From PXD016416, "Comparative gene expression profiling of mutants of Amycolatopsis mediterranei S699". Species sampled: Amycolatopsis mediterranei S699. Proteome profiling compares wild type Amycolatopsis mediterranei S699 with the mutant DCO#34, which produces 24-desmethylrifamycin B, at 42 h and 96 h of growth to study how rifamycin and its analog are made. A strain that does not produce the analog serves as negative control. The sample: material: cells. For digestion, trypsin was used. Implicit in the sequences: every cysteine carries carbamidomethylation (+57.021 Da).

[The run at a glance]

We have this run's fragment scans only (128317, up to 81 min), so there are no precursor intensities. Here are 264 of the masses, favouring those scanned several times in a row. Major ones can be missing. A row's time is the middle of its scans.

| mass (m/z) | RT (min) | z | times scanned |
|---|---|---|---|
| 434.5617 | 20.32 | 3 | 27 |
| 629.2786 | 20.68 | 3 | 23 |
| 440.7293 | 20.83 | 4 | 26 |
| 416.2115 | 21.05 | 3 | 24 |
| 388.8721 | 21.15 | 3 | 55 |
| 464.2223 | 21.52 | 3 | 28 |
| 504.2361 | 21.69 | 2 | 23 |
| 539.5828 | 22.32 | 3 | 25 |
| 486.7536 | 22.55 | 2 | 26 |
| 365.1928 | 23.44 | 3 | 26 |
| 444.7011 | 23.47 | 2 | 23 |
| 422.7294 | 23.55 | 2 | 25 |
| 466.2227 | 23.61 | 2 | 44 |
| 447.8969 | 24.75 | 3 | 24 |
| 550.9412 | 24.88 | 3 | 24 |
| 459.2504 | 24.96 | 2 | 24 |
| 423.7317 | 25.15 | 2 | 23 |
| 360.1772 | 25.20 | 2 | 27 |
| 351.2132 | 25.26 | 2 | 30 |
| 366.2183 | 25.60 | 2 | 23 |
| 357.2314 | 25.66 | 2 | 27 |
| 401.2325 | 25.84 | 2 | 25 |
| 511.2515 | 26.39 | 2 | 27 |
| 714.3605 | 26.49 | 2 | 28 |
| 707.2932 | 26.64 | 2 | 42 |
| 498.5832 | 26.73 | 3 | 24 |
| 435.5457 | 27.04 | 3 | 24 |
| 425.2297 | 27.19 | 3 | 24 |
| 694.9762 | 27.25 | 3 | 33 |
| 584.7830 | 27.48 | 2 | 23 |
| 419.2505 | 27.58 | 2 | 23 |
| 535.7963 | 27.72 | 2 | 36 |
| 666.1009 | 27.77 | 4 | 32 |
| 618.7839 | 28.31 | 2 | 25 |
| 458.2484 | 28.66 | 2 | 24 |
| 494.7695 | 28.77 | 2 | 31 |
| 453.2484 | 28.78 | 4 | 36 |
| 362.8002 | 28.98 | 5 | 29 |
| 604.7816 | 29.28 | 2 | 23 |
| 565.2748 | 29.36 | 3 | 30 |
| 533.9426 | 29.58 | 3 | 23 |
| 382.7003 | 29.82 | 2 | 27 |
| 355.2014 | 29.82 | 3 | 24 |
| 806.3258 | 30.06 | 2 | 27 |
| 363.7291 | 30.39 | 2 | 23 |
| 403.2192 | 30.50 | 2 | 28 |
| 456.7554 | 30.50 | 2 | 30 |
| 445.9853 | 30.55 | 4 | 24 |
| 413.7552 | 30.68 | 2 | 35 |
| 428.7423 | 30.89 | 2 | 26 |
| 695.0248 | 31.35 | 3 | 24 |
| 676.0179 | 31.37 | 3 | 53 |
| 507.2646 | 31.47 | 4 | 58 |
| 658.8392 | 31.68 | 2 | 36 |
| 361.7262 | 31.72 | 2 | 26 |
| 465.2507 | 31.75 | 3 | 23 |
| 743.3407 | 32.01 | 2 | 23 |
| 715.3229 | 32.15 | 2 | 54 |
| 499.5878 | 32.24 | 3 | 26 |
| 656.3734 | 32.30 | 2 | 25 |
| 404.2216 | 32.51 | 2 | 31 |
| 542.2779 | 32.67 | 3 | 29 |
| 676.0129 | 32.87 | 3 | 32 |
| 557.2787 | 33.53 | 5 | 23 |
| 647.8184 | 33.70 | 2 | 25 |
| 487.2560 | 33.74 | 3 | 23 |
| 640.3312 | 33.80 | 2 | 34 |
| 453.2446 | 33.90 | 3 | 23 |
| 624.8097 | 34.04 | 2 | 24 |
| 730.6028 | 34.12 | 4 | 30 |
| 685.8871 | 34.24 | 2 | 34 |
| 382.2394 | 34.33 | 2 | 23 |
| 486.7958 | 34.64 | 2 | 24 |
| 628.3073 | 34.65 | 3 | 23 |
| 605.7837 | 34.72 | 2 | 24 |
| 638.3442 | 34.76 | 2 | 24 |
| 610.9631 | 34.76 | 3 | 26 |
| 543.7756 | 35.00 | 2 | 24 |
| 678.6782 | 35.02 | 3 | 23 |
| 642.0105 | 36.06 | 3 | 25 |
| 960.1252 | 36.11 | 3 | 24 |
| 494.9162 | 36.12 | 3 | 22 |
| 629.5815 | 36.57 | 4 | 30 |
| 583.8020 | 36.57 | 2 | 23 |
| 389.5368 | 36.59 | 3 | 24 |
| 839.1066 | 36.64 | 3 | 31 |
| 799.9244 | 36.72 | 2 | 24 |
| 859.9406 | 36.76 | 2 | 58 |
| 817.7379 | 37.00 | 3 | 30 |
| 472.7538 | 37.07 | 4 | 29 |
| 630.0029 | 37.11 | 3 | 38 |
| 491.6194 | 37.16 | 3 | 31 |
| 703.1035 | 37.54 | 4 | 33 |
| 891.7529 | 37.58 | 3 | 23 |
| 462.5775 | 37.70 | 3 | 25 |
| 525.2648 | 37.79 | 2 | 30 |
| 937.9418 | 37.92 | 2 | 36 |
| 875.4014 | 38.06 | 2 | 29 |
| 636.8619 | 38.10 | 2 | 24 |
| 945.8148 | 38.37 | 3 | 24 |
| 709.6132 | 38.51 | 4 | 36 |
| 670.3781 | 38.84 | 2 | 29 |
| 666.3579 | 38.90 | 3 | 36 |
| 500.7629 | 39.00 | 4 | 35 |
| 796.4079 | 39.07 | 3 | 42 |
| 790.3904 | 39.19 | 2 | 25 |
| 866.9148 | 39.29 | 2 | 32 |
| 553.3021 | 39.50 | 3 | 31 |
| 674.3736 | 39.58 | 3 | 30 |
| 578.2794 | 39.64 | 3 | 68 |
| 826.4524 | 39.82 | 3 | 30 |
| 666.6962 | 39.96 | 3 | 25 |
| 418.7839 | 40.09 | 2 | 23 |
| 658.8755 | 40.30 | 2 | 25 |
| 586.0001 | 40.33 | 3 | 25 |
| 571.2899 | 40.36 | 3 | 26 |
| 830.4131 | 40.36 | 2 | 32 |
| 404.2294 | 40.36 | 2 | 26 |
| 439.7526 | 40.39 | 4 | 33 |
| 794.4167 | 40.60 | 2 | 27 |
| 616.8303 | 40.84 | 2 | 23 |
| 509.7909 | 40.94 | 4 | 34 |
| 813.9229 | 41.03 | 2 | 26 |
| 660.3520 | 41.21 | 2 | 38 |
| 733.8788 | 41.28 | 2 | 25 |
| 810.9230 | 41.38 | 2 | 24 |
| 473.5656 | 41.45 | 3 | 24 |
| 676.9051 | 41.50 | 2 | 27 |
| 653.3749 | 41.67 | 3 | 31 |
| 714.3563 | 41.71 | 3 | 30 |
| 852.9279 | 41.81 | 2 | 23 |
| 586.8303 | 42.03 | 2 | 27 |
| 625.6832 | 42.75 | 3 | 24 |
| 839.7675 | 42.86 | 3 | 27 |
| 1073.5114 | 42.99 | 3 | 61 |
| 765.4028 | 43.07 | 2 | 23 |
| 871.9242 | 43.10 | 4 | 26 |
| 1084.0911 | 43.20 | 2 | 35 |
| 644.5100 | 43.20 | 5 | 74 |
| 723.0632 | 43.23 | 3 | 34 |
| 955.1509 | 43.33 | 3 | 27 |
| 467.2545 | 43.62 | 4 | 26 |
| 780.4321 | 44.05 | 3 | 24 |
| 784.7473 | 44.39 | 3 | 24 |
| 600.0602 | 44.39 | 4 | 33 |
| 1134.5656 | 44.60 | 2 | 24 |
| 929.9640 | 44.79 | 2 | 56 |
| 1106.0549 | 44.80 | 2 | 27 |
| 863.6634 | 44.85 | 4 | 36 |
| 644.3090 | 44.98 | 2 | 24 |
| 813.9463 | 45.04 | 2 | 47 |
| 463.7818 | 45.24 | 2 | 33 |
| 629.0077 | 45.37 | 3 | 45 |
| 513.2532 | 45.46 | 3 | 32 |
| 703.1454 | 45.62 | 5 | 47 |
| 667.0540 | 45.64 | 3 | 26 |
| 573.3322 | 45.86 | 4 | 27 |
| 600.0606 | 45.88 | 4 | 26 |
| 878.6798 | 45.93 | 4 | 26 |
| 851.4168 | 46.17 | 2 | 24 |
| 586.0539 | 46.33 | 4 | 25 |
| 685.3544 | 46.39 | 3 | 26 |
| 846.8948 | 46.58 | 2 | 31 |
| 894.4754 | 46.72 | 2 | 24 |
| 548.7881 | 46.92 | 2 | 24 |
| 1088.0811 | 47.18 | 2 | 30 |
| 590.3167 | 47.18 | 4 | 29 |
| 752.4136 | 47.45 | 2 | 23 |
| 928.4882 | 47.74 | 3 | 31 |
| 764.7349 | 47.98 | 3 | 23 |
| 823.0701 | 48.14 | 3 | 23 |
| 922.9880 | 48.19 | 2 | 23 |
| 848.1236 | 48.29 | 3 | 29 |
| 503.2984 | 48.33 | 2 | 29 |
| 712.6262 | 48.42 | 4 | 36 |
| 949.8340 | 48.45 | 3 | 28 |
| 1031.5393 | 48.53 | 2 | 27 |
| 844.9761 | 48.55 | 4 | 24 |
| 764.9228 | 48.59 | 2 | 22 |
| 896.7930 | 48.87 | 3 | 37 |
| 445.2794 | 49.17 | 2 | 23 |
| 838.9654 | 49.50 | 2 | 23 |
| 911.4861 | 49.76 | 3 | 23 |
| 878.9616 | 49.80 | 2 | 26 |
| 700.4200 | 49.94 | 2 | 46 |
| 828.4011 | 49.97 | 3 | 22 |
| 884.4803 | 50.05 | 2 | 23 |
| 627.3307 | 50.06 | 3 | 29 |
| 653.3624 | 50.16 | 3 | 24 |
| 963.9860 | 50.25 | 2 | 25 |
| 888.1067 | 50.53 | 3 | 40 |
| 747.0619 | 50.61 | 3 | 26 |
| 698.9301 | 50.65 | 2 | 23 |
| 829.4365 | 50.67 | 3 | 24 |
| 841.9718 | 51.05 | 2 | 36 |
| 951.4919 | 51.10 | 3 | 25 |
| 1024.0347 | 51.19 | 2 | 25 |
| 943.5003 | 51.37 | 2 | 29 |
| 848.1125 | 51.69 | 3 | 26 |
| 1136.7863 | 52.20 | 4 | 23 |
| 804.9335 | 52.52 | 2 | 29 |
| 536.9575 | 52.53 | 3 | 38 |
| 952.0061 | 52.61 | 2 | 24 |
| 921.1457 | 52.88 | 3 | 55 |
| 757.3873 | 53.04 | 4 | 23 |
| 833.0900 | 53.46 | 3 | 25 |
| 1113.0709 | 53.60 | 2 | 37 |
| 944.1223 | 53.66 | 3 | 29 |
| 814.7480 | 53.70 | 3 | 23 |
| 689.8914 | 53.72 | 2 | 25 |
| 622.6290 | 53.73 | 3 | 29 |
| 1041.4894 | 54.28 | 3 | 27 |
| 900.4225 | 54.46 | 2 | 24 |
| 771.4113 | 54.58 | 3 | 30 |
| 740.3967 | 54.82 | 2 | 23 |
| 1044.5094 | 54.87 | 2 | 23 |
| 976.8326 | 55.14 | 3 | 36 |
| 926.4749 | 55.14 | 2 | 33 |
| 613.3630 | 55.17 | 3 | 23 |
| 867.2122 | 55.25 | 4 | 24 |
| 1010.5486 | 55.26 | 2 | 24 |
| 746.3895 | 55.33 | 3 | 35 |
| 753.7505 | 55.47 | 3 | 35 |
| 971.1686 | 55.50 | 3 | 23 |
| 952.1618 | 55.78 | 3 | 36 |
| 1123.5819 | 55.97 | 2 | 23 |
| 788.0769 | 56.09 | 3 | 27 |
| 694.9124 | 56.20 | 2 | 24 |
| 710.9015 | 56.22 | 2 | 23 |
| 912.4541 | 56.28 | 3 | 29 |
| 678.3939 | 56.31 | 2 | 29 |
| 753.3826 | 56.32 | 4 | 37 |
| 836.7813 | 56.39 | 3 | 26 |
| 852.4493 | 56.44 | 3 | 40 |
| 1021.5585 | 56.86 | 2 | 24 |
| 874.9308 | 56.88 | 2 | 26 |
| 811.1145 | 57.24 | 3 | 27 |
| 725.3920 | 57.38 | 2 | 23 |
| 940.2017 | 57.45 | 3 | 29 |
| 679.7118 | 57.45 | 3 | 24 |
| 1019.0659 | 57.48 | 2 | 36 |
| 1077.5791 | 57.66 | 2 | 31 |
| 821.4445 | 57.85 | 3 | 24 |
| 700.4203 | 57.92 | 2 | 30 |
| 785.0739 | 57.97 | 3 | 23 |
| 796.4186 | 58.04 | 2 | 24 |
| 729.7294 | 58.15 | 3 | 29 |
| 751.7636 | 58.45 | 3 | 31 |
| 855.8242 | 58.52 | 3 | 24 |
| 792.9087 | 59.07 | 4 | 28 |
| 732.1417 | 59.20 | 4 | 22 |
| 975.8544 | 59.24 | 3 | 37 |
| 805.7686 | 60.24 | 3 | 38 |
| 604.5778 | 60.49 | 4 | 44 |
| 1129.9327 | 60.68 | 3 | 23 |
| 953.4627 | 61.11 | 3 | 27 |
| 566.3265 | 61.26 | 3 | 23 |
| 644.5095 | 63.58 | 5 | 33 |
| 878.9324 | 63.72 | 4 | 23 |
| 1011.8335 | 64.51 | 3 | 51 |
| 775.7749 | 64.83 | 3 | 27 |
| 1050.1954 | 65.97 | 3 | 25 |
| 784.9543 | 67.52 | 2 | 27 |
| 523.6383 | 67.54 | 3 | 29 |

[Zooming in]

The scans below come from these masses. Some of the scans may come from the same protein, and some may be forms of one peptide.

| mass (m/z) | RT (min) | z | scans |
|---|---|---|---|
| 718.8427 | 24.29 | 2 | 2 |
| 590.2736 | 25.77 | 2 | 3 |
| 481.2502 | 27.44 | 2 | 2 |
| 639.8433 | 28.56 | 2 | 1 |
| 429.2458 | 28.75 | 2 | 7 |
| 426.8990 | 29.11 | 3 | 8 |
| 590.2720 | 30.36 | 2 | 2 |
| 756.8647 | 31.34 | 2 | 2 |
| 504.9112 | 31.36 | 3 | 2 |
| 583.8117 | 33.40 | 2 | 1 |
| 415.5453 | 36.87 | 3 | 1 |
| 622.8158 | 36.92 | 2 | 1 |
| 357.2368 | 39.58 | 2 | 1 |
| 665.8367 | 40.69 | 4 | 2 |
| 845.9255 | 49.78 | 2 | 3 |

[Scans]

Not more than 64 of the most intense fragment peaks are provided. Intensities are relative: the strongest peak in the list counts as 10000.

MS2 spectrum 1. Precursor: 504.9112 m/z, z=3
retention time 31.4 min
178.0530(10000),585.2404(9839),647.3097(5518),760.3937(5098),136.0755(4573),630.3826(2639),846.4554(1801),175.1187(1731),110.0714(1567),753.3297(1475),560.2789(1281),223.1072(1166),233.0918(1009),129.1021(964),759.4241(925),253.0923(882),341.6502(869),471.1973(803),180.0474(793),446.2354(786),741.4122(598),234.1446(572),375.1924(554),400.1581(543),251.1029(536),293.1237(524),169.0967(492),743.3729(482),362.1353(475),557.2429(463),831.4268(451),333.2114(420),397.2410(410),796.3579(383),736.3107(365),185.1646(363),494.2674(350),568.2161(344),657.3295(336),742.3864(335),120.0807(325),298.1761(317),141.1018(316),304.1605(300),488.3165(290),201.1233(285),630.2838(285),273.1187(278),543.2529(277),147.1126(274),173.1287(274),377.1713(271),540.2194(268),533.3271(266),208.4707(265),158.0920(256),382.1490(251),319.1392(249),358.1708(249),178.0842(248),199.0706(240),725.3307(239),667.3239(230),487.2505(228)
Labelled peaks: 175.1187 -> y(1), 304.1605 -> y(2), 446.2354 -> y(4), 560.2789 -> y(5), 647.3097 -> y(6), 760.3937 -> y(7), 831.4268 -> y(8), 253.0923 -> b(2), 400.1581 -> b(3), 471.1973 -> b(4), 585.2404 -> b(5), 293.1237 -> b(5)++, 341.6502 -> b(6)++, 753.3297 -> b(7), 377.1713 -> b(7)++, 158.0920 -> y(1)-NH3, 358.1708 -> y(3)-NH3, 543.2529 -> y(5)-NH3, 630.2838 -> y(6)-NH3, 742.3864 -> y(7)-H2O, 743.3729 -> y(7)-NH3, 382.1490 -> b(3)-H2O, 568.2161 -> b(5)-NH3, 557.2429 -> a(5), 725.3307 -> a(7), 141.1018 -> internal PA-CO, 169.0967 -> internal PA, 173.1287 -> internal IS-CO, 201.1233 -> internal IS, 273.1187 -> internal SNA, 110.0714 -> H immonium, 120.0807 -> F immonium
Candidate sequences:
- HDFANPAISNAAER, 99%
Source protein: Oxidoreductase (RAM_04735, A0A9R0NRR9)

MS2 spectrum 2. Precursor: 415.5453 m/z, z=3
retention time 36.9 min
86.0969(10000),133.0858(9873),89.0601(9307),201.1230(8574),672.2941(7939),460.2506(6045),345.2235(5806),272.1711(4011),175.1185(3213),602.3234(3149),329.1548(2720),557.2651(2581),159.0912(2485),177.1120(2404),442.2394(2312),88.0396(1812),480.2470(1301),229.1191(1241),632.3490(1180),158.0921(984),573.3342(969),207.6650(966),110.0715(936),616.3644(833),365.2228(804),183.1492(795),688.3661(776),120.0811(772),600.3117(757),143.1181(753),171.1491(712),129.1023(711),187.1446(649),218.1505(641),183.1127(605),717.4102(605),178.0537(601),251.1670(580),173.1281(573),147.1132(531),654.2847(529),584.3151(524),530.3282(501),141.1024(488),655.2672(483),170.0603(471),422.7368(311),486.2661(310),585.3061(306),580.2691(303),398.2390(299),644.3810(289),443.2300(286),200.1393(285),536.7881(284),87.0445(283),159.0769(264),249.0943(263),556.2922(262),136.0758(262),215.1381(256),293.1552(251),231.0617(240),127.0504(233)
Labelled peaks: 175.1185 -> y(1), 345.2235 -> y(3), 460.2506 -> y(4), 573.3342 -> y(5), 688.3661 -> y(6), 329.1548 -> b(3), 442.2394 -> b(4), 557.2651 -> b(5), 672.2941 -> b(6), 158.0921 -> y(1)-NH3, 654.2847 -> b(6)-H2O, 655.2672 -> b(6)-NH3, 201.1230 -> internal DL-CO, 229.1191 -> internal DL, 231.0617 -> internal DD, 86.0969 -> L/I immonium, 88.0396 -> D immonium
Candidate sequences:
- RGDLDDLDGLR, 99%
Source protein: Oxidoreductase (RAM_04735, A0A9R0NRR9)

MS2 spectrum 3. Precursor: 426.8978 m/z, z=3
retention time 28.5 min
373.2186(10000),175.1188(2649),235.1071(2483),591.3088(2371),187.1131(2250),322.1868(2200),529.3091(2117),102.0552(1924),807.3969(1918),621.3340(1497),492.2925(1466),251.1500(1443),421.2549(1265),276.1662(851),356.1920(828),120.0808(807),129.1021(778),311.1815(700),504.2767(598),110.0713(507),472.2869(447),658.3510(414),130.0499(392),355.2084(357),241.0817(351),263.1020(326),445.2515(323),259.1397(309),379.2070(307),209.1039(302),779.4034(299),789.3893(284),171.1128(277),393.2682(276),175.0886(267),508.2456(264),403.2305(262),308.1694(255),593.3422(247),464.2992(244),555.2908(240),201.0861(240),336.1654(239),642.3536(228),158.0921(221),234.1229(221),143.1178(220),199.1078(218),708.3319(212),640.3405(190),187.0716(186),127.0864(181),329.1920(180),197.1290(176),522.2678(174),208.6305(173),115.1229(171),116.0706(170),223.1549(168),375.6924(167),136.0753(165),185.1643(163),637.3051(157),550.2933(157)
Labelled peaks: 175.1188 -> y(1), 276.1662 -> y(2), 373.2186 -> y(3), 187.1131 -> y(3)++, 472.2869 -> y(4), 529.3091 -> y(5), 658.3510 -> y(6), 251.1500 -> b(2), 322.1868 -> b(3), 421.2549 -> b(4), 492.2925 -> b(5), 621.3340 -> b(6), 375.6924 -> b(7)++, 807.3969 -> b(8), 158.0921 -> y(1)-NH3, 259.1397 -> y(2)-NH3, 355.2084 -> y(3)-H2O, 356.1920 -> y(3)-NH3, 640.3405 -> y(6)-H2O, 789.3893 -> b(8)-H2O, 223.1549 -> a(2), 464.2992 -> a(5), 593.3422 -> a(6), 779.4034 -> a(8), 143.1178 -> internal AV-CO, 171.1128 -> internal AV, 187.0716 -> internal EG, 197.1290 -> internal VP, 199.1078 -> internal PT, 201.0861 -> internal AE, 209.1039 -> internal HA, 308.1694 -> internal HAV, 379.2070 -> internal HAVA, 102.0552 -> E immonium, 110.0713 -> H immonium
Candidate sequences:
- LHAVAEEGVPTR, 99%
Source protein: Oxidoreductase (RAM_04735, A0A9R0NRR9)

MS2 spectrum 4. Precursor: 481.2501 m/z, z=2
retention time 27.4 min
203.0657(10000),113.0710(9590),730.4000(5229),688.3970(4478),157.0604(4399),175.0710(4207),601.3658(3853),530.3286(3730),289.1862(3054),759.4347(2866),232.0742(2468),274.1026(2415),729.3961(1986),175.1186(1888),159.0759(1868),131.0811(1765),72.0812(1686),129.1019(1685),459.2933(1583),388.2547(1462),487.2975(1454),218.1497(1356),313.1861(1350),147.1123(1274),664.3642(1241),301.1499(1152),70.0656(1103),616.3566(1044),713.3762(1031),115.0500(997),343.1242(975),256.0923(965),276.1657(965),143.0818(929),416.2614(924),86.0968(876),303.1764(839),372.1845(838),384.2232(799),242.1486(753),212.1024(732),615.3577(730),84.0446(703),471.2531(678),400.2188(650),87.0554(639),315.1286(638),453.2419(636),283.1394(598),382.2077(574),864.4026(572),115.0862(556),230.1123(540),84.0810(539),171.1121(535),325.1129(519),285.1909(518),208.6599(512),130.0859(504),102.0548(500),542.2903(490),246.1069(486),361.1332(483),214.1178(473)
Labelled peaks: 147.1123 -> y(1), 218.1497 -> y(2), 289.1862 -> y(3), 388.2547 -> y(4), 459.2933 -> y(5), 530.3286 -> y(6), 601.3658 -> y(7), 688.3970 -> y(8), 759.4347 -> y(9), 203.0657 -> b(2), 274.1026 -> b(3), 361.1332 -> b(4), 129.1019 -> y(1)-H2O, 130.0859 -> y(1)-NH3, 256.0923 -> b(3)-H2O, 343.1242 -> b(4)-H2O, 175.0710 -> a(2), 246.1069 -> a(3), 115.0862 -> internal AA-CO, 131.0811 -> internal AS-CO, 143.0818 -> internal AA, 159.0759 -> internal AS, 171.1121 -> internal AV, 212.1024 -> internal ASA-H2O, 214.1178 -> internal AAA, 230.1123 -> internal ASA, 242.1486 -> internal AAV, 301.1499 -> internal ASAA, 313.1861 -> internal AAAV, 72.0812 -> V immonium, 84.0810 -> K-NH3 immonium
Candidate sequences:
- SDASAAAVAAK, 99%
Source protein: Oxidoreductase (RAM_04735, A0A9R0NRR9)

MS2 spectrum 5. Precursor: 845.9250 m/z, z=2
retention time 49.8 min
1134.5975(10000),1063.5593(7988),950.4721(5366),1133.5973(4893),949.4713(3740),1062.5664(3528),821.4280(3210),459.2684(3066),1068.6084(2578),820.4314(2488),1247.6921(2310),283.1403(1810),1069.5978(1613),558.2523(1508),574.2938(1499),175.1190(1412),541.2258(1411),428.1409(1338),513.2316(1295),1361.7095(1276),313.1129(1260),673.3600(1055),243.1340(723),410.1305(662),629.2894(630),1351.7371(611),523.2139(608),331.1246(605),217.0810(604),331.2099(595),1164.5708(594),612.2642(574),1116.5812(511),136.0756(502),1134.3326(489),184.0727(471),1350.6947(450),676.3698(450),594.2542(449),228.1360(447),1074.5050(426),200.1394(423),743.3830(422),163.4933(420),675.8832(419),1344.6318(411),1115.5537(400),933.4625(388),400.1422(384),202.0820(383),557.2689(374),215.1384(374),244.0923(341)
Labelled peaks: 175.1190 -> y(1), 331.2099 -> y(3), 459.2684 -> y(4), 574.2938 -> y(5), 673.3600 -> y(6), 820.4314 -> y(7), 949.4713 -> y(8), 1062.5664 -> y(9), 1133.5973 -> y(10), 202.0820 -> b(3), 331.1246 -> b(4), 558.2523 -> b(6), 629.2894 -> b(7), 557.2689 -> y(5)-NH3, 184.0727 -> b(3)-H2O, 313.1129 -> b(4)-H2O, 428.1409 -> b(5)-NH3, 541.2258 -> b(6)-NH3, 612.2642 -> b(7)-NH3
Candidate sequences:
- GGSENLALEFVDQGVR, 99%
Source protein: Oxidoreductase (RAM_04735, A0A9R0NRR9)

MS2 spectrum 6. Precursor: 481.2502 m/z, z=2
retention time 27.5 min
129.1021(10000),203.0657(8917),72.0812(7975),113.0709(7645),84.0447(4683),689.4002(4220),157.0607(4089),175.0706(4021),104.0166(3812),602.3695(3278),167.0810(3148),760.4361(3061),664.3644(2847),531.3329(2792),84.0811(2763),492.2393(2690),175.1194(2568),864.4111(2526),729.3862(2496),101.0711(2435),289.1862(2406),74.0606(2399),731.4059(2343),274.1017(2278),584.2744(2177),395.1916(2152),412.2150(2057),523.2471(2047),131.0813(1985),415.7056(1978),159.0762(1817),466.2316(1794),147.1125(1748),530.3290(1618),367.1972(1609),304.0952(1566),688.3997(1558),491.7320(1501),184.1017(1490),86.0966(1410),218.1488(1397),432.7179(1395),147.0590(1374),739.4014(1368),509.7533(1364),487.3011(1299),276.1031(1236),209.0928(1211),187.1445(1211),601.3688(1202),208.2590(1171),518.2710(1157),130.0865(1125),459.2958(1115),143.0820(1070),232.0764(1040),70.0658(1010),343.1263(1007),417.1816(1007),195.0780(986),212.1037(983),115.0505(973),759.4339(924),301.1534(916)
Same precursor as scan 4 and at about the same time. Recurring here: that scan's y(1), y(2), y(3), y(5), y(6), y(7), y(8) and y(9).
Labelled peaks: 147.1125 -> y(1), 218.1488 -> y(2), 289.1862 -> y(3), 459.2958 -> y(5), 530.3290 -> y(6), 601.3688 -> y(7), 688.3997 -> y(8), 759.4339 -> y(9), 203.0657 -> b(2), 274.1017 -> b(3), 129.1021 -> y(1)-H2O, 130.0865 -> y(1)-NH3, 343.1263 -> b(4)-H2O, 175.0706 -> a(2), 72.0812 -> V immonium, 84.0811 -> K-NH3 immonium
Candidate sequences:
- SDASAAAVAAK, 99%
Source protein: Oxidoreductase (RAM_04735, A0A9R0NRR9)

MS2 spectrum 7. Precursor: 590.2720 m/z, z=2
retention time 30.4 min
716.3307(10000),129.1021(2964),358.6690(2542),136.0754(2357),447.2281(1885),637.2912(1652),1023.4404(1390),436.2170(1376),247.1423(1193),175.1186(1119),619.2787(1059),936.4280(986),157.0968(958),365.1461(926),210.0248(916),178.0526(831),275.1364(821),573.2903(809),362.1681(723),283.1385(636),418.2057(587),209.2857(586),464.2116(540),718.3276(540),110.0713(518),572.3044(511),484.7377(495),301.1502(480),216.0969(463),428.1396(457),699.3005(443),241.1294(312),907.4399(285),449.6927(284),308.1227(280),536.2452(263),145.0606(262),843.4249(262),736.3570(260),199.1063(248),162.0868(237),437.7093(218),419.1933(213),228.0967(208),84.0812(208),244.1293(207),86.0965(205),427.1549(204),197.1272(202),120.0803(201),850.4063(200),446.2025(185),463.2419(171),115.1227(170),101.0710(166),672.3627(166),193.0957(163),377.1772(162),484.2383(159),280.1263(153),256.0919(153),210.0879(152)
Labelled peaks: 175.1186 -> y(1), 447.2281 -> y(4), 619.2787 -> y(6), 716.3307 -> y(7), 358.6690 -> y(7)++, 1023.4404 -> y(10), 157.0968 -> b(2), 244.1293 -> b(3), 301.1502 -> b(4), 464.2116 -> b(5), 699.3005 -> y(7)-NH3, 283.1385 -> b(4)-H2O, 446.2025 -> b(5)-H2O, 129.1021 -> a(2), 436.2170 -> a(5), 145.0606 -> internal SG, 216.0969 -> internal TN, 308.1227 -> internal SGY, 136.0754 -> Y immonium
Candidate sequences:
- GVSGYPGDGTNR, 99%
Source protein: Oxidoreductase (RAM_04735, A0A9R0NRR9)

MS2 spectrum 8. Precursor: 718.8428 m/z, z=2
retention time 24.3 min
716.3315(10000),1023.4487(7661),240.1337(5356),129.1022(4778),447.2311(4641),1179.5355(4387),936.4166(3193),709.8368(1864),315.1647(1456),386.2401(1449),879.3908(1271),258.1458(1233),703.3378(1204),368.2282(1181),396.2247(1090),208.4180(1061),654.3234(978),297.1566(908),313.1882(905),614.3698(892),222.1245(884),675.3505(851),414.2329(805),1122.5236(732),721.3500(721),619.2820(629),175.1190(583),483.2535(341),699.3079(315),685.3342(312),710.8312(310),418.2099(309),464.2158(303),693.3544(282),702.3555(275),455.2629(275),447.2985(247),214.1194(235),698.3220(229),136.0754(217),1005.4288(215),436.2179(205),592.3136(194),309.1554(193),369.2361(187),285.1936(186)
Against scan 7, the neutral mass is about 257.14 Da heavier. The peaks in common include that scan's y(1), y(4), y(6), y(7) and y(10). Moved by the same mass: scan 7's b(2) to 414.2329 (b(4) here), b(5) to 721.3500 (b(7) here).
Labelled peaks: 175.1190 -> y(1), 447.2311 -> y(4), 619.2820 -> y(6), 716.3315 -> y(7), 879.3908 -> y(8), 936.4166 -> y(9), 1023.4487 -> y(10), 1122.5236 -> y(11), 1179.5355 -> y(12), 654.3234 -> y(13)++, 258.1458 -> b(2), 315.1647 -> b(3), 414.2329 -> b(4), 721.3500 -> b(7), 698.3220 -> y(7)-H2O, 699.3079 -> y(7)-NH3, 1005.4288 -> y(10)-H2O, 240.1337 -> b(2)-H2O, 297.1566 -> b(3)-H2O, 396.2247 -> b(4)-H2O, 483.2535 -> b(5)-H2O, 703.3378 -> b(7)-H2O, 386.2401 -> a(4), 693.3544 -> a(7), 709.8368 -> precursor-H2O++, 285.1936 -> internal KGV, 136.0754 -> Y immonium
Candidate sequences:
- EKGVSGYPGDGTNR, 99%
Source protein: Oxidoreductase (RAM_04735, A0A9R0NRR9)

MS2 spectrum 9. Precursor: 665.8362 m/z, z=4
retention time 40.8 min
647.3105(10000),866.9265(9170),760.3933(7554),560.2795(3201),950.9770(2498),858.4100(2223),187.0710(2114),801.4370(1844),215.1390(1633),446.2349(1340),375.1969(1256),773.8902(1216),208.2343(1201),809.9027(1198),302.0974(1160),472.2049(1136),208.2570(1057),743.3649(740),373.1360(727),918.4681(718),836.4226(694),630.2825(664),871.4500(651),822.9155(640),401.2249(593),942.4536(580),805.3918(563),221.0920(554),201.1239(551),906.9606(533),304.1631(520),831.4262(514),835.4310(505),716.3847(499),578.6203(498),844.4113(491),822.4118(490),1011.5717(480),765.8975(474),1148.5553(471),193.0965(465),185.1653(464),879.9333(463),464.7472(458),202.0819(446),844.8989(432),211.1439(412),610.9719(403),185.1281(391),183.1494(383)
Compared with scan 1, this peptide measures about 1147.60 Da heavier. The peaks in common include that scan's y(2), y(4), y(5), y(6), y(7) and y(8). Shifted by that mass, divided by the ion's charge: that scan's b(5)++ to 866.9265 (b(16)++ here), b(7)++ to 950.9770 (b(18)++ here).
Labelled peaks: 304.1631 -> y(2), 375.1969 -> y(3), 446.2349 -> y(4), 560.2795 -> y(5), 647.3105 -> y(6), 760.3933 -> y(7), 831.4262 -> y(8), 464.7472 -> y(9)++, 187.0710 -> b(2), 302.0974 -> b(3), 373.1360 -> b(4), 472.2049 -> b(5), 835.4310 -> b(8), 809.9027 -> b(15)++, 866.9265 -> b(16)++, 950.9770 -> b(18)++, 630.2825 -> y(6)-NH3, 743.3649 -> y(7)-NH3, 858.4100 -> b(16)-NH3++, 942.4536 -> b(18)-NH3++, 185.1281 -> internal LA, 201.1239 -> internal IS, 202.0819 -> internal SN
Candidate sequences:
- DADAVIHLANKHDFANPAISNAAER, 99%
Source protein: Oxidoreductase (RAM_04735, A0A9R0NRR9)

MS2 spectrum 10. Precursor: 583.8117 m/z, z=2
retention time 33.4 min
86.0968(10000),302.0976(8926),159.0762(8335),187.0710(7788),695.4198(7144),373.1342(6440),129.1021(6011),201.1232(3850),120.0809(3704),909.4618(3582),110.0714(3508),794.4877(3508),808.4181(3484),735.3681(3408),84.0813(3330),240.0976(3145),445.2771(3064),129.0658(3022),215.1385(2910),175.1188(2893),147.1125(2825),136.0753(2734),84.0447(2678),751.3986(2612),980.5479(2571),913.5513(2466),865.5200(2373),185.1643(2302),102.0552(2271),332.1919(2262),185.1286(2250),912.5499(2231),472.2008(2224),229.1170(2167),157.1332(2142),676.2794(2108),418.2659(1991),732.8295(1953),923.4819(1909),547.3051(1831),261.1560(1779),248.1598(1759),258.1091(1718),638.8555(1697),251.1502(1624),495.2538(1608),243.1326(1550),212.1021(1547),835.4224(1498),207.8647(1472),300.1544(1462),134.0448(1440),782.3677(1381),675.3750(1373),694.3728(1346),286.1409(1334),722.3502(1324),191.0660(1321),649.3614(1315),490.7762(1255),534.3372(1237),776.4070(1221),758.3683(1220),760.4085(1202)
Against scan 9, the neutral mass is about 1493.71 Da lighter. Shared peaks include that scan's b(2), b(3), b(4), b(5) and b(8).
Labelled peaks: 147.1125 -> y(1), 261.1560 -> y(2), 332.1919 -> y(3), 445.2771 -> y(4), 695.4198 -> y(6), 794.4877 -> y(7), 865.5200 -> y(8), 980.5479 -> y(9), 490.7762 -> y(9)++, 187.0710 -> b(2), 302.0976 -> b(3), 373.1342 -> b(4), 472.2008 -> b(5), 722.3502 -> b(7), 835.4224 -> b(8), 129.1021 -> y(1)-H2O, 159.0762 -> a(2), 157.1332 -> internal LA-CO, 185.1286 -> internal LA, 251.1502 -> internal IH, 286.1409 -> internal DAV, 84.0813 -> K-NH3 immonium, 86.0968 -> L/I immonium, 110.0714 -> H immonium
Candidate sequences:
- DADAVIHLANK, 99%
Source protein: Oxidoreductase (RAM_04735, A0A9R0NRR9)
Likely interfering peptide: EQTGGFEGLTK [z=2] - 248.1598 -> y(2), 258.1091 -> b(2), 418.2659 -> y(4), 547.3051 -> y(5), 694.3728 -> y(6), 751.3986 -> y(7), 808.4181 -> y(8), 909.4618 -> y(9)

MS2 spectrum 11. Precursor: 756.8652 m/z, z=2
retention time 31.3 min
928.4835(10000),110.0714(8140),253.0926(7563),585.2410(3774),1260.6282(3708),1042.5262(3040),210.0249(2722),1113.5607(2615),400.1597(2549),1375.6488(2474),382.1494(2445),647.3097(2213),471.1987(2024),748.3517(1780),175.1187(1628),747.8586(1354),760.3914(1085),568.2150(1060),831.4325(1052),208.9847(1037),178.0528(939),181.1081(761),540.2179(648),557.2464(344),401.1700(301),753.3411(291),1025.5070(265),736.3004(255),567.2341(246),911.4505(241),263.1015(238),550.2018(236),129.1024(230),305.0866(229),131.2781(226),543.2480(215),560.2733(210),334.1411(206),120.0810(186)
The same neutral mass as scan 1, at another charge and at about the same time. Recurring here: that scan's b(3), b(4), b(5), y(1), y(5), y(6), y(7) and y(8).
Labelled peaks: 175.1187 -> y(1), 560.2733 -> y(5), 647.3097 -> y(6), 760.3914 -> y(7), 831.4325 -> y(8), 928.4835 -> y(9), 1042.5262 -> y(10), 1113.5607 -> y(11), 1260.6282 -> y(12), 1375.6488 -> y(13), 253.0926 -> b(2), 400.1597 -> b(3), 471.1987 -> b(4), 585.2410 -> b(5), 543.2480 -> y(5)-NH3, 911.4505 -> y(9)-NH3, 1025.5070 -> y(10)-NH3, 382.1494 -> b(3)-H2O, 567.2341 -> b(5)-H2O, 568.2150 -> b(5)-NH3, 736.3004 -> b(7)-NH3, 557.2464 -> a(5), 747.8586 -> precursor-H2O++, 748.3517 -> precursor-NH3++, 263.1015 -> internal DF, 334.1411 -> internal DFA, 110.0714 -> H immonium, 120.0810 -> F immonium
Candidate sequences:
- HDFANPAISNAAER, 99%
Source protein: Oxidoreductase (RAM_04735, A0A9R0NRR9)

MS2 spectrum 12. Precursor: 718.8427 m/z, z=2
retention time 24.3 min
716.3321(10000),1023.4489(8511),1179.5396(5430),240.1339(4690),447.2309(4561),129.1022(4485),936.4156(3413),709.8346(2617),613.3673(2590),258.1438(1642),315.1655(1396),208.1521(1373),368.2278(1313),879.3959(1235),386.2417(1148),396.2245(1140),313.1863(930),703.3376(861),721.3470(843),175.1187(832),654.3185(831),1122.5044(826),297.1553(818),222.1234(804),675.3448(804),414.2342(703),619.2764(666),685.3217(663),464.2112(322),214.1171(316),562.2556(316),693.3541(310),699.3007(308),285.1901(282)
The same precursor as scan 8 and at about the same time. The peaks in common include that scan's y(6), y(7), y(8), y(9), y(10), y(11), y(12) and y(13)++.
Labelled peaks: 175.1187 -> y(1), 447.2309 -> y(4), 562.2556 -> y(5), 619.2764 -> y(6), 716.3321 -> y(7), 879.3959 -> y(8), 936.4156 -> y(9), 1023.4489 -> y(10), 1122.5044 -> y(11), 1179.5396 -> y(12), 654.3185 -> y(13)++, 258.1438 -> b(2), 315.1655 -> b(3), 414.2342 -> b(4), 721.3470 -> b(7), 699.3007 -> y(7)-NH3, 240.1339 -> b(2)-H2O, 297.1553 -> b(3)-H2O, 396.2245 -> b(4)-H2O, 703.3376 -> b(7)-H2O, 386.2417 -> a(4), 693.3541 -> a(7), 709.8346 -> precursor-H2O++, 285.1901 -> internal KGV
Candidate sequences:
- EKGVSGYPGDGTNR, 99%
Source protein: Oxidoreductase (RAM_04735, A0A9R0NRR9)

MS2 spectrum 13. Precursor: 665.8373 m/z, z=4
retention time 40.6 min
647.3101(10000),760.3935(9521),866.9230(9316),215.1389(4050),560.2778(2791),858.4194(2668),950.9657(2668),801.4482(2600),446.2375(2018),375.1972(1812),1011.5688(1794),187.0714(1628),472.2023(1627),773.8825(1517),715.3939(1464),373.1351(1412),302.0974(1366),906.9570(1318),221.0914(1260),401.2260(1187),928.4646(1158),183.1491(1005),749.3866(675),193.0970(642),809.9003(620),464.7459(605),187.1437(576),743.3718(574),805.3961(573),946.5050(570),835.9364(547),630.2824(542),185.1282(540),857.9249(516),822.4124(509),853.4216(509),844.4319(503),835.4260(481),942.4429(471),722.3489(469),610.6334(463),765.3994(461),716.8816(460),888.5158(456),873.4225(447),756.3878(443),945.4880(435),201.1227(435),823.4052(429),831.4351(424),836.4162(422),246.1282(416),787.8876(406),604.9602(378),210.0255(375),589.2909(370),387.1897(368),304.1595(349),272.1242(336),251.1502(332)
The same precursor as scan 9 and at about the same time. Recurring here: that scan's y(2), y(3), y(4), y(5), y(6), y(7), y(8) and y(9)++.
Labelled peaks: 304.1595 -> y(2), 375.1972 -> y(3), 446.2375 -> y(4), 560.2778 -> y(5), 647.3101 -> y(6), 760.3935 -> y(7), 831.4351 -> y(8), 464.7459 -> y(9)++, 187.0714 -> b(2), 302.0974 -> b(3), 373.1351 -> b(4), 472.2023 -> b(5), 722.3489 -> b(7), 835.4260 -> b(8), 809.9003 -> b(15)++, 866.9230 -> b(16)++, 610.6334 -> b(17)+++, 950.9657 -> b(18)++, 630.2824 -> y(6)-NH3, 743.3718 -> y(7)-NH3, 857.9249 -> b(16)-H2O++, 185.1282 -> internal LA, 201.1227 -> internal IS, 251.1502 -> internal IH, 272.1242 -> internal AAE
Candidate sequences:
- DADAVIHLANKHDFANPAISNAAER, 99%
Source protein: Oxidoreductase (RAM_04735, A0A9R0NRR9)

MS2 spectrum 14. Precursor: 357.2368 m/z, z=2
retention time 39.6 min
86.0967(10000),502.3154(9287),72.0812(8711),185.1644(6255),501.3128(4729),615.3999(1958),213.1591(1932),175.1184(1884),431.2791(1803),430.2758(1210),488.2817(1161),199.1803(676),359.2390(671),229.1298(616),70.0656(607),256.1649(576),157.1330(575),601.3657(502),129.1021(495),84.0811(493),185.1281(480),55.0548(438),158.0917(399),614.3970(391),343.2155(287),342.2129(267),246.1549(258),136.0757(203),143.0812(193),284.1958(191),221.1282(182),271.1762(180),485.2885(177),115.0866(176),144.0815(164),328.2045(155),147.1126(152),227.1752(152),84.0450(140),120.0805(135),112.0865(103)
Labelled peaks: 175.1184 -> y(1), 246.1549 -> y(2), 359.2390 -> y(3), 430.2758 -> y(4), 501.3128 -> y(5), 614.3970 -> y(6), 213.1591 -> b(2), 284.1958 -> b(3), 158.0917 -> y(1)-NH3, 229.1298 -> y(2)-NH3, 342.2129 -> y(3)-NH3, 185.1644 -> a(2), 115.0866 -> internal AA-CO, 143.0812 -> internal AA, 157.1330 -> internal LA-CO, 185.1281 -> internal LA, 256.1649 -> internal LAA, 72.0812 -> V immonium, 86.0967 -> L/I immonium, 112.0865 -> R-NH3 immonium
Candidate sequences:
- VLAAIAR, 60%
- VLAALAR, 35%
Source protein: Oxidoreductase (RAM_04735, A0A9R0NRR9)

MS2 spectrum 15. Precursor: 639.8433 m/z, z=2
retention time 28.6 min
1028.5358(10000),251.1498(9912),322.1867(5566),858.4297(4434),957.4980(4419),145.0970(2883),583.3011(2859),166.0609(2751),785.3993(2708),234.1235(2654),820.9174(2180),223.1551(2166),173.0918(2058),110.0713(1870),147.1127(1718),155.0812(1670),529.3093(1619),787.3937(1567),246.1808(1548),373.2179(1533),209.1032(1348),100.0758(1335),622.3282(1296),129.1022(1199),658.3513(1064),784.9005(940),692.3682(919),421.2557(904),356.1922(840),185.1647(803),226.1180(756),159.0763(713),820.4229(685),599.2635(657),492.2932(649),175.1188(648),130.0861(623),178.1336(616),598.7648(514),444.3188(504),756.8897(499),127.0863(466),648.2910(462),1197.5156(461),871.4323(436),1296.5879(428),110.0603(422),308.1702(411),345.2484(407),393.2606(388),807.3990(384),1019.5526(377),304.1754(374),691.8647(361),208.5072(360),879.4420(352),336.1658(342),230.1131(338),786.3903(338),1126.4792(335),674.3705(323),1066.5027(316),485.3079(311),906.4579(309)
The same neutral mass as scan 3, at another charge and at about the same time. Recurring here: scan 3's b(3), b(4), b(5), b(8), y(1), y(3), y(5) and y(6).
Labelled peaks: 175.1188 -> y(1), 373.2179 -> y(3), 529.3093 -> y(5), 658.3513 -> y(6), 787.3937 -> y(7), 858.4297 -> y(8), 957.4980 -> y(9), 1028.5358 -> y(10), 583.3011 -> y(11)++, 251.1498 -> b(2), 322.1867 -> b(3), 421.2557 -> b(4), 492.2932 -> b(5), 807.3990 -> b(8), 356.1922 -> y(3)-NH3, 304.1754 -> b(3)-H2O, 223.1551 -> a(2), 393.2606 -> a(4), 209.1032 -> internal HA, 308.1702 -> internal HAV, 110.0713 -> H immonium
Candidate sequences:
- LHAVAEEGVPTR, 99%
Source protein: Oxidoreductase (RAM_04735, A0A9R0NRR9)

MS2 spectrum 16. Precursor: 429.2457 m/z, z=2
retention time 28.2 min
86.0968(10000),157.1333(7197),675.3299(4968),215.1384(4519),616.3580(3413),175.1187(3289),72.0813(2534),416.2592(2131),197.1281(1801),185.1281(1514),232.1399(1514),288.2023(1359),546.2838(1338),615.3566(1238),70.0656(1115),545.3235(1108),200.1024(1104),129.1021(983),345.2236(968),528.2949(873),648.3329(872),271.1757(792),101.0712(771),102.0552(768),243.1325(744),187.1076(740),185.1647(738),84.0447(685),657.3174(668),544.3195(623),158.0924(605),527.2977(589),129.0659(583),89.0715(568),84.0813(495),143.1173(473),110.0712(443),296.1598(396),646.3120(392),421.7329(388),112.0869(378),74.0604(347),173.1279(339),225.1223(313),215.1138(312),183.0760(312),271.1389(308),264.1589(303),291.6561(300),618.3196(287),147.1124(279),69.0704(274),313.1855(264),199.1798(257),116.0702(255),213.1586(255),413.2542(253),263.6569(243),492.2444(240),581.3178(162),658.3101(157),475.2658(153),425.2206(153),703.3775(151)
Labelled peaks: 175.1187 -> y(1), 232.1399 -> y(2), 345.2236 -> y(3), 416.2592 -> y(4), 544.3195 -> y(5), 615.3566 -> y(6), 243.1325 -> b(2), 158.0924 -> y(1)-NH3, 215.1138 -> y(2)-NH3, 527.2977 -> y(5)-NH3, 225.1223 -> b(2)-H2O, 296.1598 -> b(3)-H2O, 102.0552 -> a(1), 215.1384 -> a(2), 271.1389 -> internal AQA, 313.1855 -> internal IAQ, 84.0447 -> E-H2O immonium, 86.0968 -> L/I immonium, 101.0712 -> Q immonium, 112.0869 -> R-NH3 immonium
Candidate sequences:
- EIAQAIGR, 95%
Source protein: Oxidoreductase (RAM_04735, A0A9R0NRR9)

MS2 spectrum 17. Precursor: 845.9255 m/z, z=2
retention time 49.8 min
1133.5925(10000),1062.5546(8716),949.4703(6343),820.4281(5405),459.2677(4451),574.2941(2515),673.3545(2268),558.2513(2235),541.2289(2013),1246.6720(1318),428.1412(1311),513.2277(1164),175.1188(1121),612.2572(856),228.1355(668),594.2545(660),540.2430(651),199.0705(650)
Same precursor as scan 5 and at about the same time. Shared peaks include scan 5's y(1), y(4), y(5), y(6), y(7), y(8), y(9) and y(10).
Labelled peaks: 175.1188 -> y(1), 459.2677 -> y(4), 574.2941 -> y(5), 673.3545 -> y(6), 820.4281 -> y(7), 949.4703 -> y(8), 1062.5546 -> y(9), 1133.5925 -> y(10), 1246.6720 -> y(11), 558.2513 -> b(6), 428.1412 -> b(5)-NH3, 540.2430 -> b(6)-H2O, 541.2289 -> b(6)-NH3, 612.2572 -> b(7)-NH3, 228.1355 -> internal NL
Candidate sequences:
- GGSENLALEFVDQGVR, 99%
Source protein: Oxidoreductase (RAM_04735, A0A9R0NRR9)

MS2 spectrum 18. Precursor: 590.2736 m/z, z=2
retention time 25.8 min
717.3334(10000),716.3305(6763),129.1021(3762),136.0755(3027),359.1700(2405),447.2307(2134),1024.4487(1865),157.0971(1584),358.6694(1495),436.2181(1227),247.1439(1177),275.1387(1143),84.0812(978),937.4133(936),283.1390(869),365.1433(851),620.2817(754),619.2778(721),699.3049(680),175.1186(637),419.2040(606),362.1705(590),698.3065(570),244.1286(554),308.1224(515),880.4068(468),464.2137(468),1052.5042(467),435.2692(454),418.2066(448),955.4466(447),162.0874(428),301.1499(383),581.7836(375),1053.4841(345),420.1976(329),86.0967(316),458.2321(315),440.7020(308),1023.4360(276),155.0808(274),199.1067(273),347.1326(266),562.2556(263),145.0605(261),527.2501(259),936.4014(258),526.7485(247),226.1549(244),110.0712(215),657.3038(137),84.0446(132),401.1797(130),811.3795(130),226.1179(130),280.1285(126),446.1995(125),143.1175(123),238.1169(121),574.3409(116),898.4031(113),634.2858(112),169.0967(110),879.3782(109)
Same precursor as scan 7, but 5 min earlier. Recurring here: that scan's b(4), b(5), y(1), y(4), y(6), y(7), y(7)++ and y(10).
Labelled peaks: 175.1186 -> y(1), 447.2307 -> y(4), 562.2556 -> y(5), 619.2778 -> y(6), 716.3305 -> y(7), 358.6694 -> y(7)++, 1023.4360 -> y(10), 157.0971 -> b(2), 244.1286 -> b(3), 301.1499 -> b(4), 464.2137 -> b(5), 699.3049 -> y(7)-NH3, 226.1179 -> b(3)-H2O, 283.1390 -> b(4)-H2O, 446.1995 -> b(5)-H2O, 129.1021 -> a(2), 436.2181 -> a(5), 145.0605 -> internal SG, 155.0808 -> internal PG, 308.1224 -> internal SGY, 136.0755 -> Y immonium
Candidate sequences:
- GVSGYPGDGTNR, 99%
Source protein: Oxidoreductase (RAM_04735, A0A9R0NRR9)

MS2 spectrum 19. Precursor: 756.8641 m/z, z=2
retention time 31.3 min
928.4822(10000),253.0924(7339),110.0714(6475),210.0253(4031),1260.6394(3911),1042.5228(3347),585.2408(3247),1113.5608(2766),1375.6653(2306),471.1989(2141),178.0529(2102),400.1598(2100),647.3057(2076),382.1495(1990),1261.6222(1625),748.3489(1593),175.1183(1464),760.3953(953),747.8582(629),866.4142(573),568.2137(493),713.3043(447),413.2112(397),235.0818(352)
Same neutral mass as scan 1, in a different charge state and at about the same time. Recurring here: scan 1's b(2), b(3), b(4), b(5), y(1), y(6) and y(7).
Labelled peaks: 175.1183 -> y(1), 647.3057 -> y(6), 760.3953 -> y(7), 928.4822 -> y(9), 1042.5228 -> y(10), 1113.5608 -> y(11), 1260.6394 -> y(12), 1375.6653 -> y(13), 253.0924 -> b(2), 400.1598 -> b(3), 471.1989 -> b(4), 585.2408 -> b(5), 866.4142 -> b(8), 235.0818 -> b(2)-H2O, 382.1495 -> b(3)-H2O, 568.2137 -> b(5)-NH3, 747.8582 -> precursor-H2O++, 748.3489 -> precursor-NH3++, 110.0714 -> H immonium
Candidate sequences:
- HDFANPAISNAAER, 99%
Source protein: Oxidoreductase (RAM_04735, A0A9R0NRR9)

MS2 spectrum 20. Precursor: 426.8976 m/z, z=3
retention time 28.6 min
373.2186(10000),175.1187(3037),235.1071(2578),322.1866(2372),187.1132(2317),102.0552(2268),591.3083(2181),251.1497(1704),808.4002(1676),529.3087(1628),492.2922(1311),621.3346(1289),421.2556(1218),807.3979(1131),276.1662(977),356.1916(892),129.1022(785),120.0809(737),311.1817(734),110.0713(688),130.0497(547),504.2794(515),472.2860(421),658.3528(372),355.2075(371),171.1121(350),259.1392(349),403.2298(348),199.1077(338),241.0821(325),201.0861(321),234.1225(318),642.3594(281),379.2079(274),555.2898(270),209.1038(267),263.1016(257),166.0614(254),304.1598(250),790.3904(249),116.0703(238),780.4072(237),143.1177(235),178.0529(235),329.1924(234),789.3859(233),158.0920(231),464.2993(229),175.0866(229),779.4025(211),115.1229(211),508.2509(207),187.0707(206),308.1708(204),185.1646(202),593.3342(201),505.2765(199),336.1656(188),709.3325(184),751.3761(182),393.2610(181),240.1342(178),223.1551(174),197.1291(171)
Same precursor as scan 3 and at about the same time. Shared peaks include scan 3's b(8), y(1), y(2), y(3), y(3)++, y(4), y(5) and y(6).
Labelled peaks: 175.1187 -> y(1), 276.1662 -> y(2), 373.2186 -> y(3), 187.1132 -> y(3)++, 472.2860 -> y(4), 529.3087 -> y(5), 658.3528 -> y(6), 251.1497 -> b(2), 322.1866 -> b(3), 421.2556 -> b(4), 492.2922 -> b(5), 621.3346 -> b(6), 807.3979 -> b(8), 158.0920 -> y(1)-NH3, 259.1392 -> y(2)-NH3, 355.2075 -> y(3)-H2O, 356.1916 -> y(3)-NH3, 789.3859 -> b(8)-H2O, 223.1551 -> a(2), 393.2610 -> a(4), 464.2993 -> a(5), 779.4025 -> a(8), 143.1177 -> internal AV-CO, 171.1121 -> internal AV, 187.0707 -> internal EG, 197.1291 -> internal VP, 199.1077 -> internal PT, 201.0861 -> internal AE, 209.1038 -> internal HA, 308.1708 -> internal HAV, 379.2079 -> internal HAVA, 102.0552 -> E immonium, 110.0713 -> H immonium
Candidate sequences:
- LHAVAEEGVPTR, 99%
Source protein: Oxidoreductase (RAM_04735, A0A9R0NRR9)

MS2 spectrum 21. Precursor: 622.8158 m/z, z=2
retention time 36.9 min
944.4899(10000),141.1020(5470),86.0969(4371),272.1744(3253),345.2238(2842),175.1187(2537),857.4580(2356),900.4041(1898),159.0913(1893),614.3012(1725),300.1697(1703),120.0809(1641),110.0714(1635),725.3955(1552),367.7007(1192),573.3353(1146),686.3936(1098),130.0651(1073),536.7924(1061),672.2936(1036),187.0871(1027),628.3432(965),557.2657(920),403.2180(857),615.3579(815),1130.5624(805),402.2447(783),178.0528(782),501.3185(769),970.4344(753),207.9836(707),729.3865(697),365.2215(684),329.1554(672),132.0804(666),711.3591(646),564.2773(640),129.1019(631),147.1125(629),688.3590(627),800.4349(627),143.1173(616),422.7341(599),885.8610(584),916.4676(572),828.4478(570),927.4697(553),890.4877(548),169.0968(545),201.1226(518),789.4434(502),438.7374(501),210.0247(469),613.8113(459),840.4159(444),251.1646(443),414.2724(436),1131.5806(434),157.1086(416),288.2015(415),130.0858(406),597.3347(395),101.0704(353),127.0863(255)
Same neutral mass as scan 2, at another charge and at about the same time. The peaks in common include scan 2's b(3), b(5), b(6), y(1), y(3), y(5) and y(6).
Labelled peaks: 175.1187 -> y(1), 288.2015 -> y(2), 345.2238 -> y(3), 573.3353 -> y(5), 688.3590 -> y(6), 916.4676 -> y(8), 329.1554 -> b(3), 557.2657 -> b(5), 672.2936 -> b(6), 900.4041 -> b(8), 157.1086 -> y(1)-H2O, 613.8113 -> precursor-H2O++, 614.3012 -> precursor-NH3++, 86.0969 -> L/I immonium
Candidate sequences:
- RGDLDDLDGLR, 99%
Source protein: Oxidoreductase (RAM_04735, A0A9R0NRR9)
Likely interfering peptide: IWSGNANVNLR [z=2] - 300.1697 -> b(2), 402.2447 -> y(3), 615.3579 -> y(5), 686.3936 -> y(6), 800.4349 -> y(7), 857.4580 -> y(8), 944.4899 -> y(9), 1130.5624 -> y(10)

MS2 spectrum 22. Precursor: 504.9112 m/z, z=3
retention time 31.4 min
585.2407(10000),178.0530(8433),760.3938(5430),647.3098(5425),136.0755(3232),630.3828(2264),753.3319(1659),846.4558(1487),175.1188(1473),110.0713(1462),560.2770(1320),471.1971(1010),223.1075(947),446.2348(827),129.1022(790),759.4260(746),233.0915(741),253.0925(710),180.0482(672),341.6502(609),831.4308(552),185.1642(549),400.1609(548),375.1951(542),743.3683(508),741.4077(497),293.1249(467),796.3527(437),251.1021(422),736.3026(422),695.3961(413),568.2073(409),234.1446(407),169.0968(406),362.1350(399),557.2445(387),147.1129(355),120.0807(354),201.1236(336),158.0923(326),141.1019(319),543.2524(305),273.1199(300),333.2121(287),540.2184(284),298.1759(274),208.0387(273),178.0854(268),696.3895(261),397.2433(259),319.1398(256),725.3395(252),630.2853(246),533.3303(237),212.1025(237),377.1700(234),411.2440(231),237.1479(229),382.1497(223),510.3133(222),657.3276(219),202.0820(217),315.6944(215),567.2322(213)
The same precursor as scan 1 and at about the same time. The peaks in common include scan 1's b(7), b(7)++, y(1), y(4), y(5), y(6), y(7) and y(8).
Labelled peaks: 175.1188 -> y(1), 375.1951 -> y(3), 446.2348 -> y(4), 560.2770 -> y(5), 647.3098 -> y(6), 760.3938 -> y(7), 831.4308 -> y(8), 253.0925 -> b(2), 400.1609 -> b(3), 471.1971 -> b(4), 585.2407 -> b(5), 293.1249 -> b(5)++, 341.6502 -> b(6)++, 753.3319 -> b(7), 377.1700 -> b(7)++, 158.0923 -> y(1)-NH3, 543.2524 -> y(5)-NH3, 630.2853 -> y(6)-NH3, 743.3683 -> y(7)-NH3, 382.1497 -> b(3)-H2O, 567.2322 -> b(5)-H2O, 736.3026 -> b(7)-NH3, 557.2445 -> a(5), 725.3395 -> a(7), 141.1019 -> internal PA-CO, 169.0968 -> internal PA, 201.1236 -> internal IS, 202.0820 -> internal SN, 212.1025 -> internal NP, 273.1199 -> internal SNA, 110.0713 -> H immonium, 120.0807 -> F immonium
Candidate sequences:
- HDFANPAISNAAER, 99%
Source protein: Oxidoreductase (RAM_04735, A0A9R0NRR9)

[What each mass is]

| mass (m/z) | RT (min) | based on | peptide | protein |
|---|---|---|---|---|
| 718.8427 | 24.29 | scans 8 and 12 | EKGVSGYPGDGTNR | Oxidoreductase (A0A9R0NRR9) |
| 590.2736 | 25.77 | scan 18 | GVSGYPGDGTNR | Oxidoreductase (A0A9R0NRR9) |
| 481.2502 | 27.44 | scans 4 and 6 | SDASAAAVAAK | Oxidoreductase (A0A9R0NRR9) |
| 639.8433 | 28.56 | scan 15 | LHAVAEEGVPTR | Oxidoreductase (A0A9R0NRR9) |
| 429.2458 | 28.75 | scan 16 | EIAQAIGR | Oxidoreductase (A0A9R0NRR9) |
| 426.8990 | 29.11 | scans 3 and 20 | LHAVAEEGVPTR | Oxidoreductase (A0A9R0NRR9) |
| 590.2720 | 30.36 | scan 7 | GVSGYPGDGTNR | Oxidoreductase (A0A9R0NRR9) |
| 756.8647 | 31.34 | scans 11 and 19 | HDFANPAISNAAER | Oxidoreductase (A0A9R0NRR9) |
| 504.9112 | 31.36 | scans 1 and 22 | HDFANPAISNAAER | Oxidoreductase (A0A9R0NRR9) |
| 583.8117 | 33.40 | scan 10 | DADAVIHLANK | Oxidoreductase (A0A9R0NRR9) |
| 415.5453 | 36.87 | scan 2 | RGDLDDLDGLR | Oxidoreductase (A0A9R0NRR9) |
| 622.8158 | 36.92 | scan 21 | RGDLDDLDGLR | Oxidoreductase (A0A9R0NRR9) |
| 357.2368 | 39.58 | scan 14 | VLAAIAR (I or L uncertain) | Oxidoreductase (A0A9R0NRR9) |
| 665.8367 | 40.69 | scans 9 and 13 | DADAVIHLANKHDFANPAISNAAER | Oxidoreductase (A0A9R0NRR9) |
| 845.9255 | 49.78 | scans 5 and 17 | GGSENLALEFVDQGVR | Oxidoreductase (A0A9R0NRR9) |

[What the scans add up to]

- Scans 1, 2, 3, 4, 5, 6, 7, 8, 9, 10, 11, 12, 13, 14, 15, 16, 17, 18, 19, 20, 21 and 22: 11 peptides of Oxidoreductase (RAM_04735, A0A9R0NRR9). These scans cover residues 33-43, 49-59, 64-88, 136-151, 172-192 and 218-237 of its 297 residues.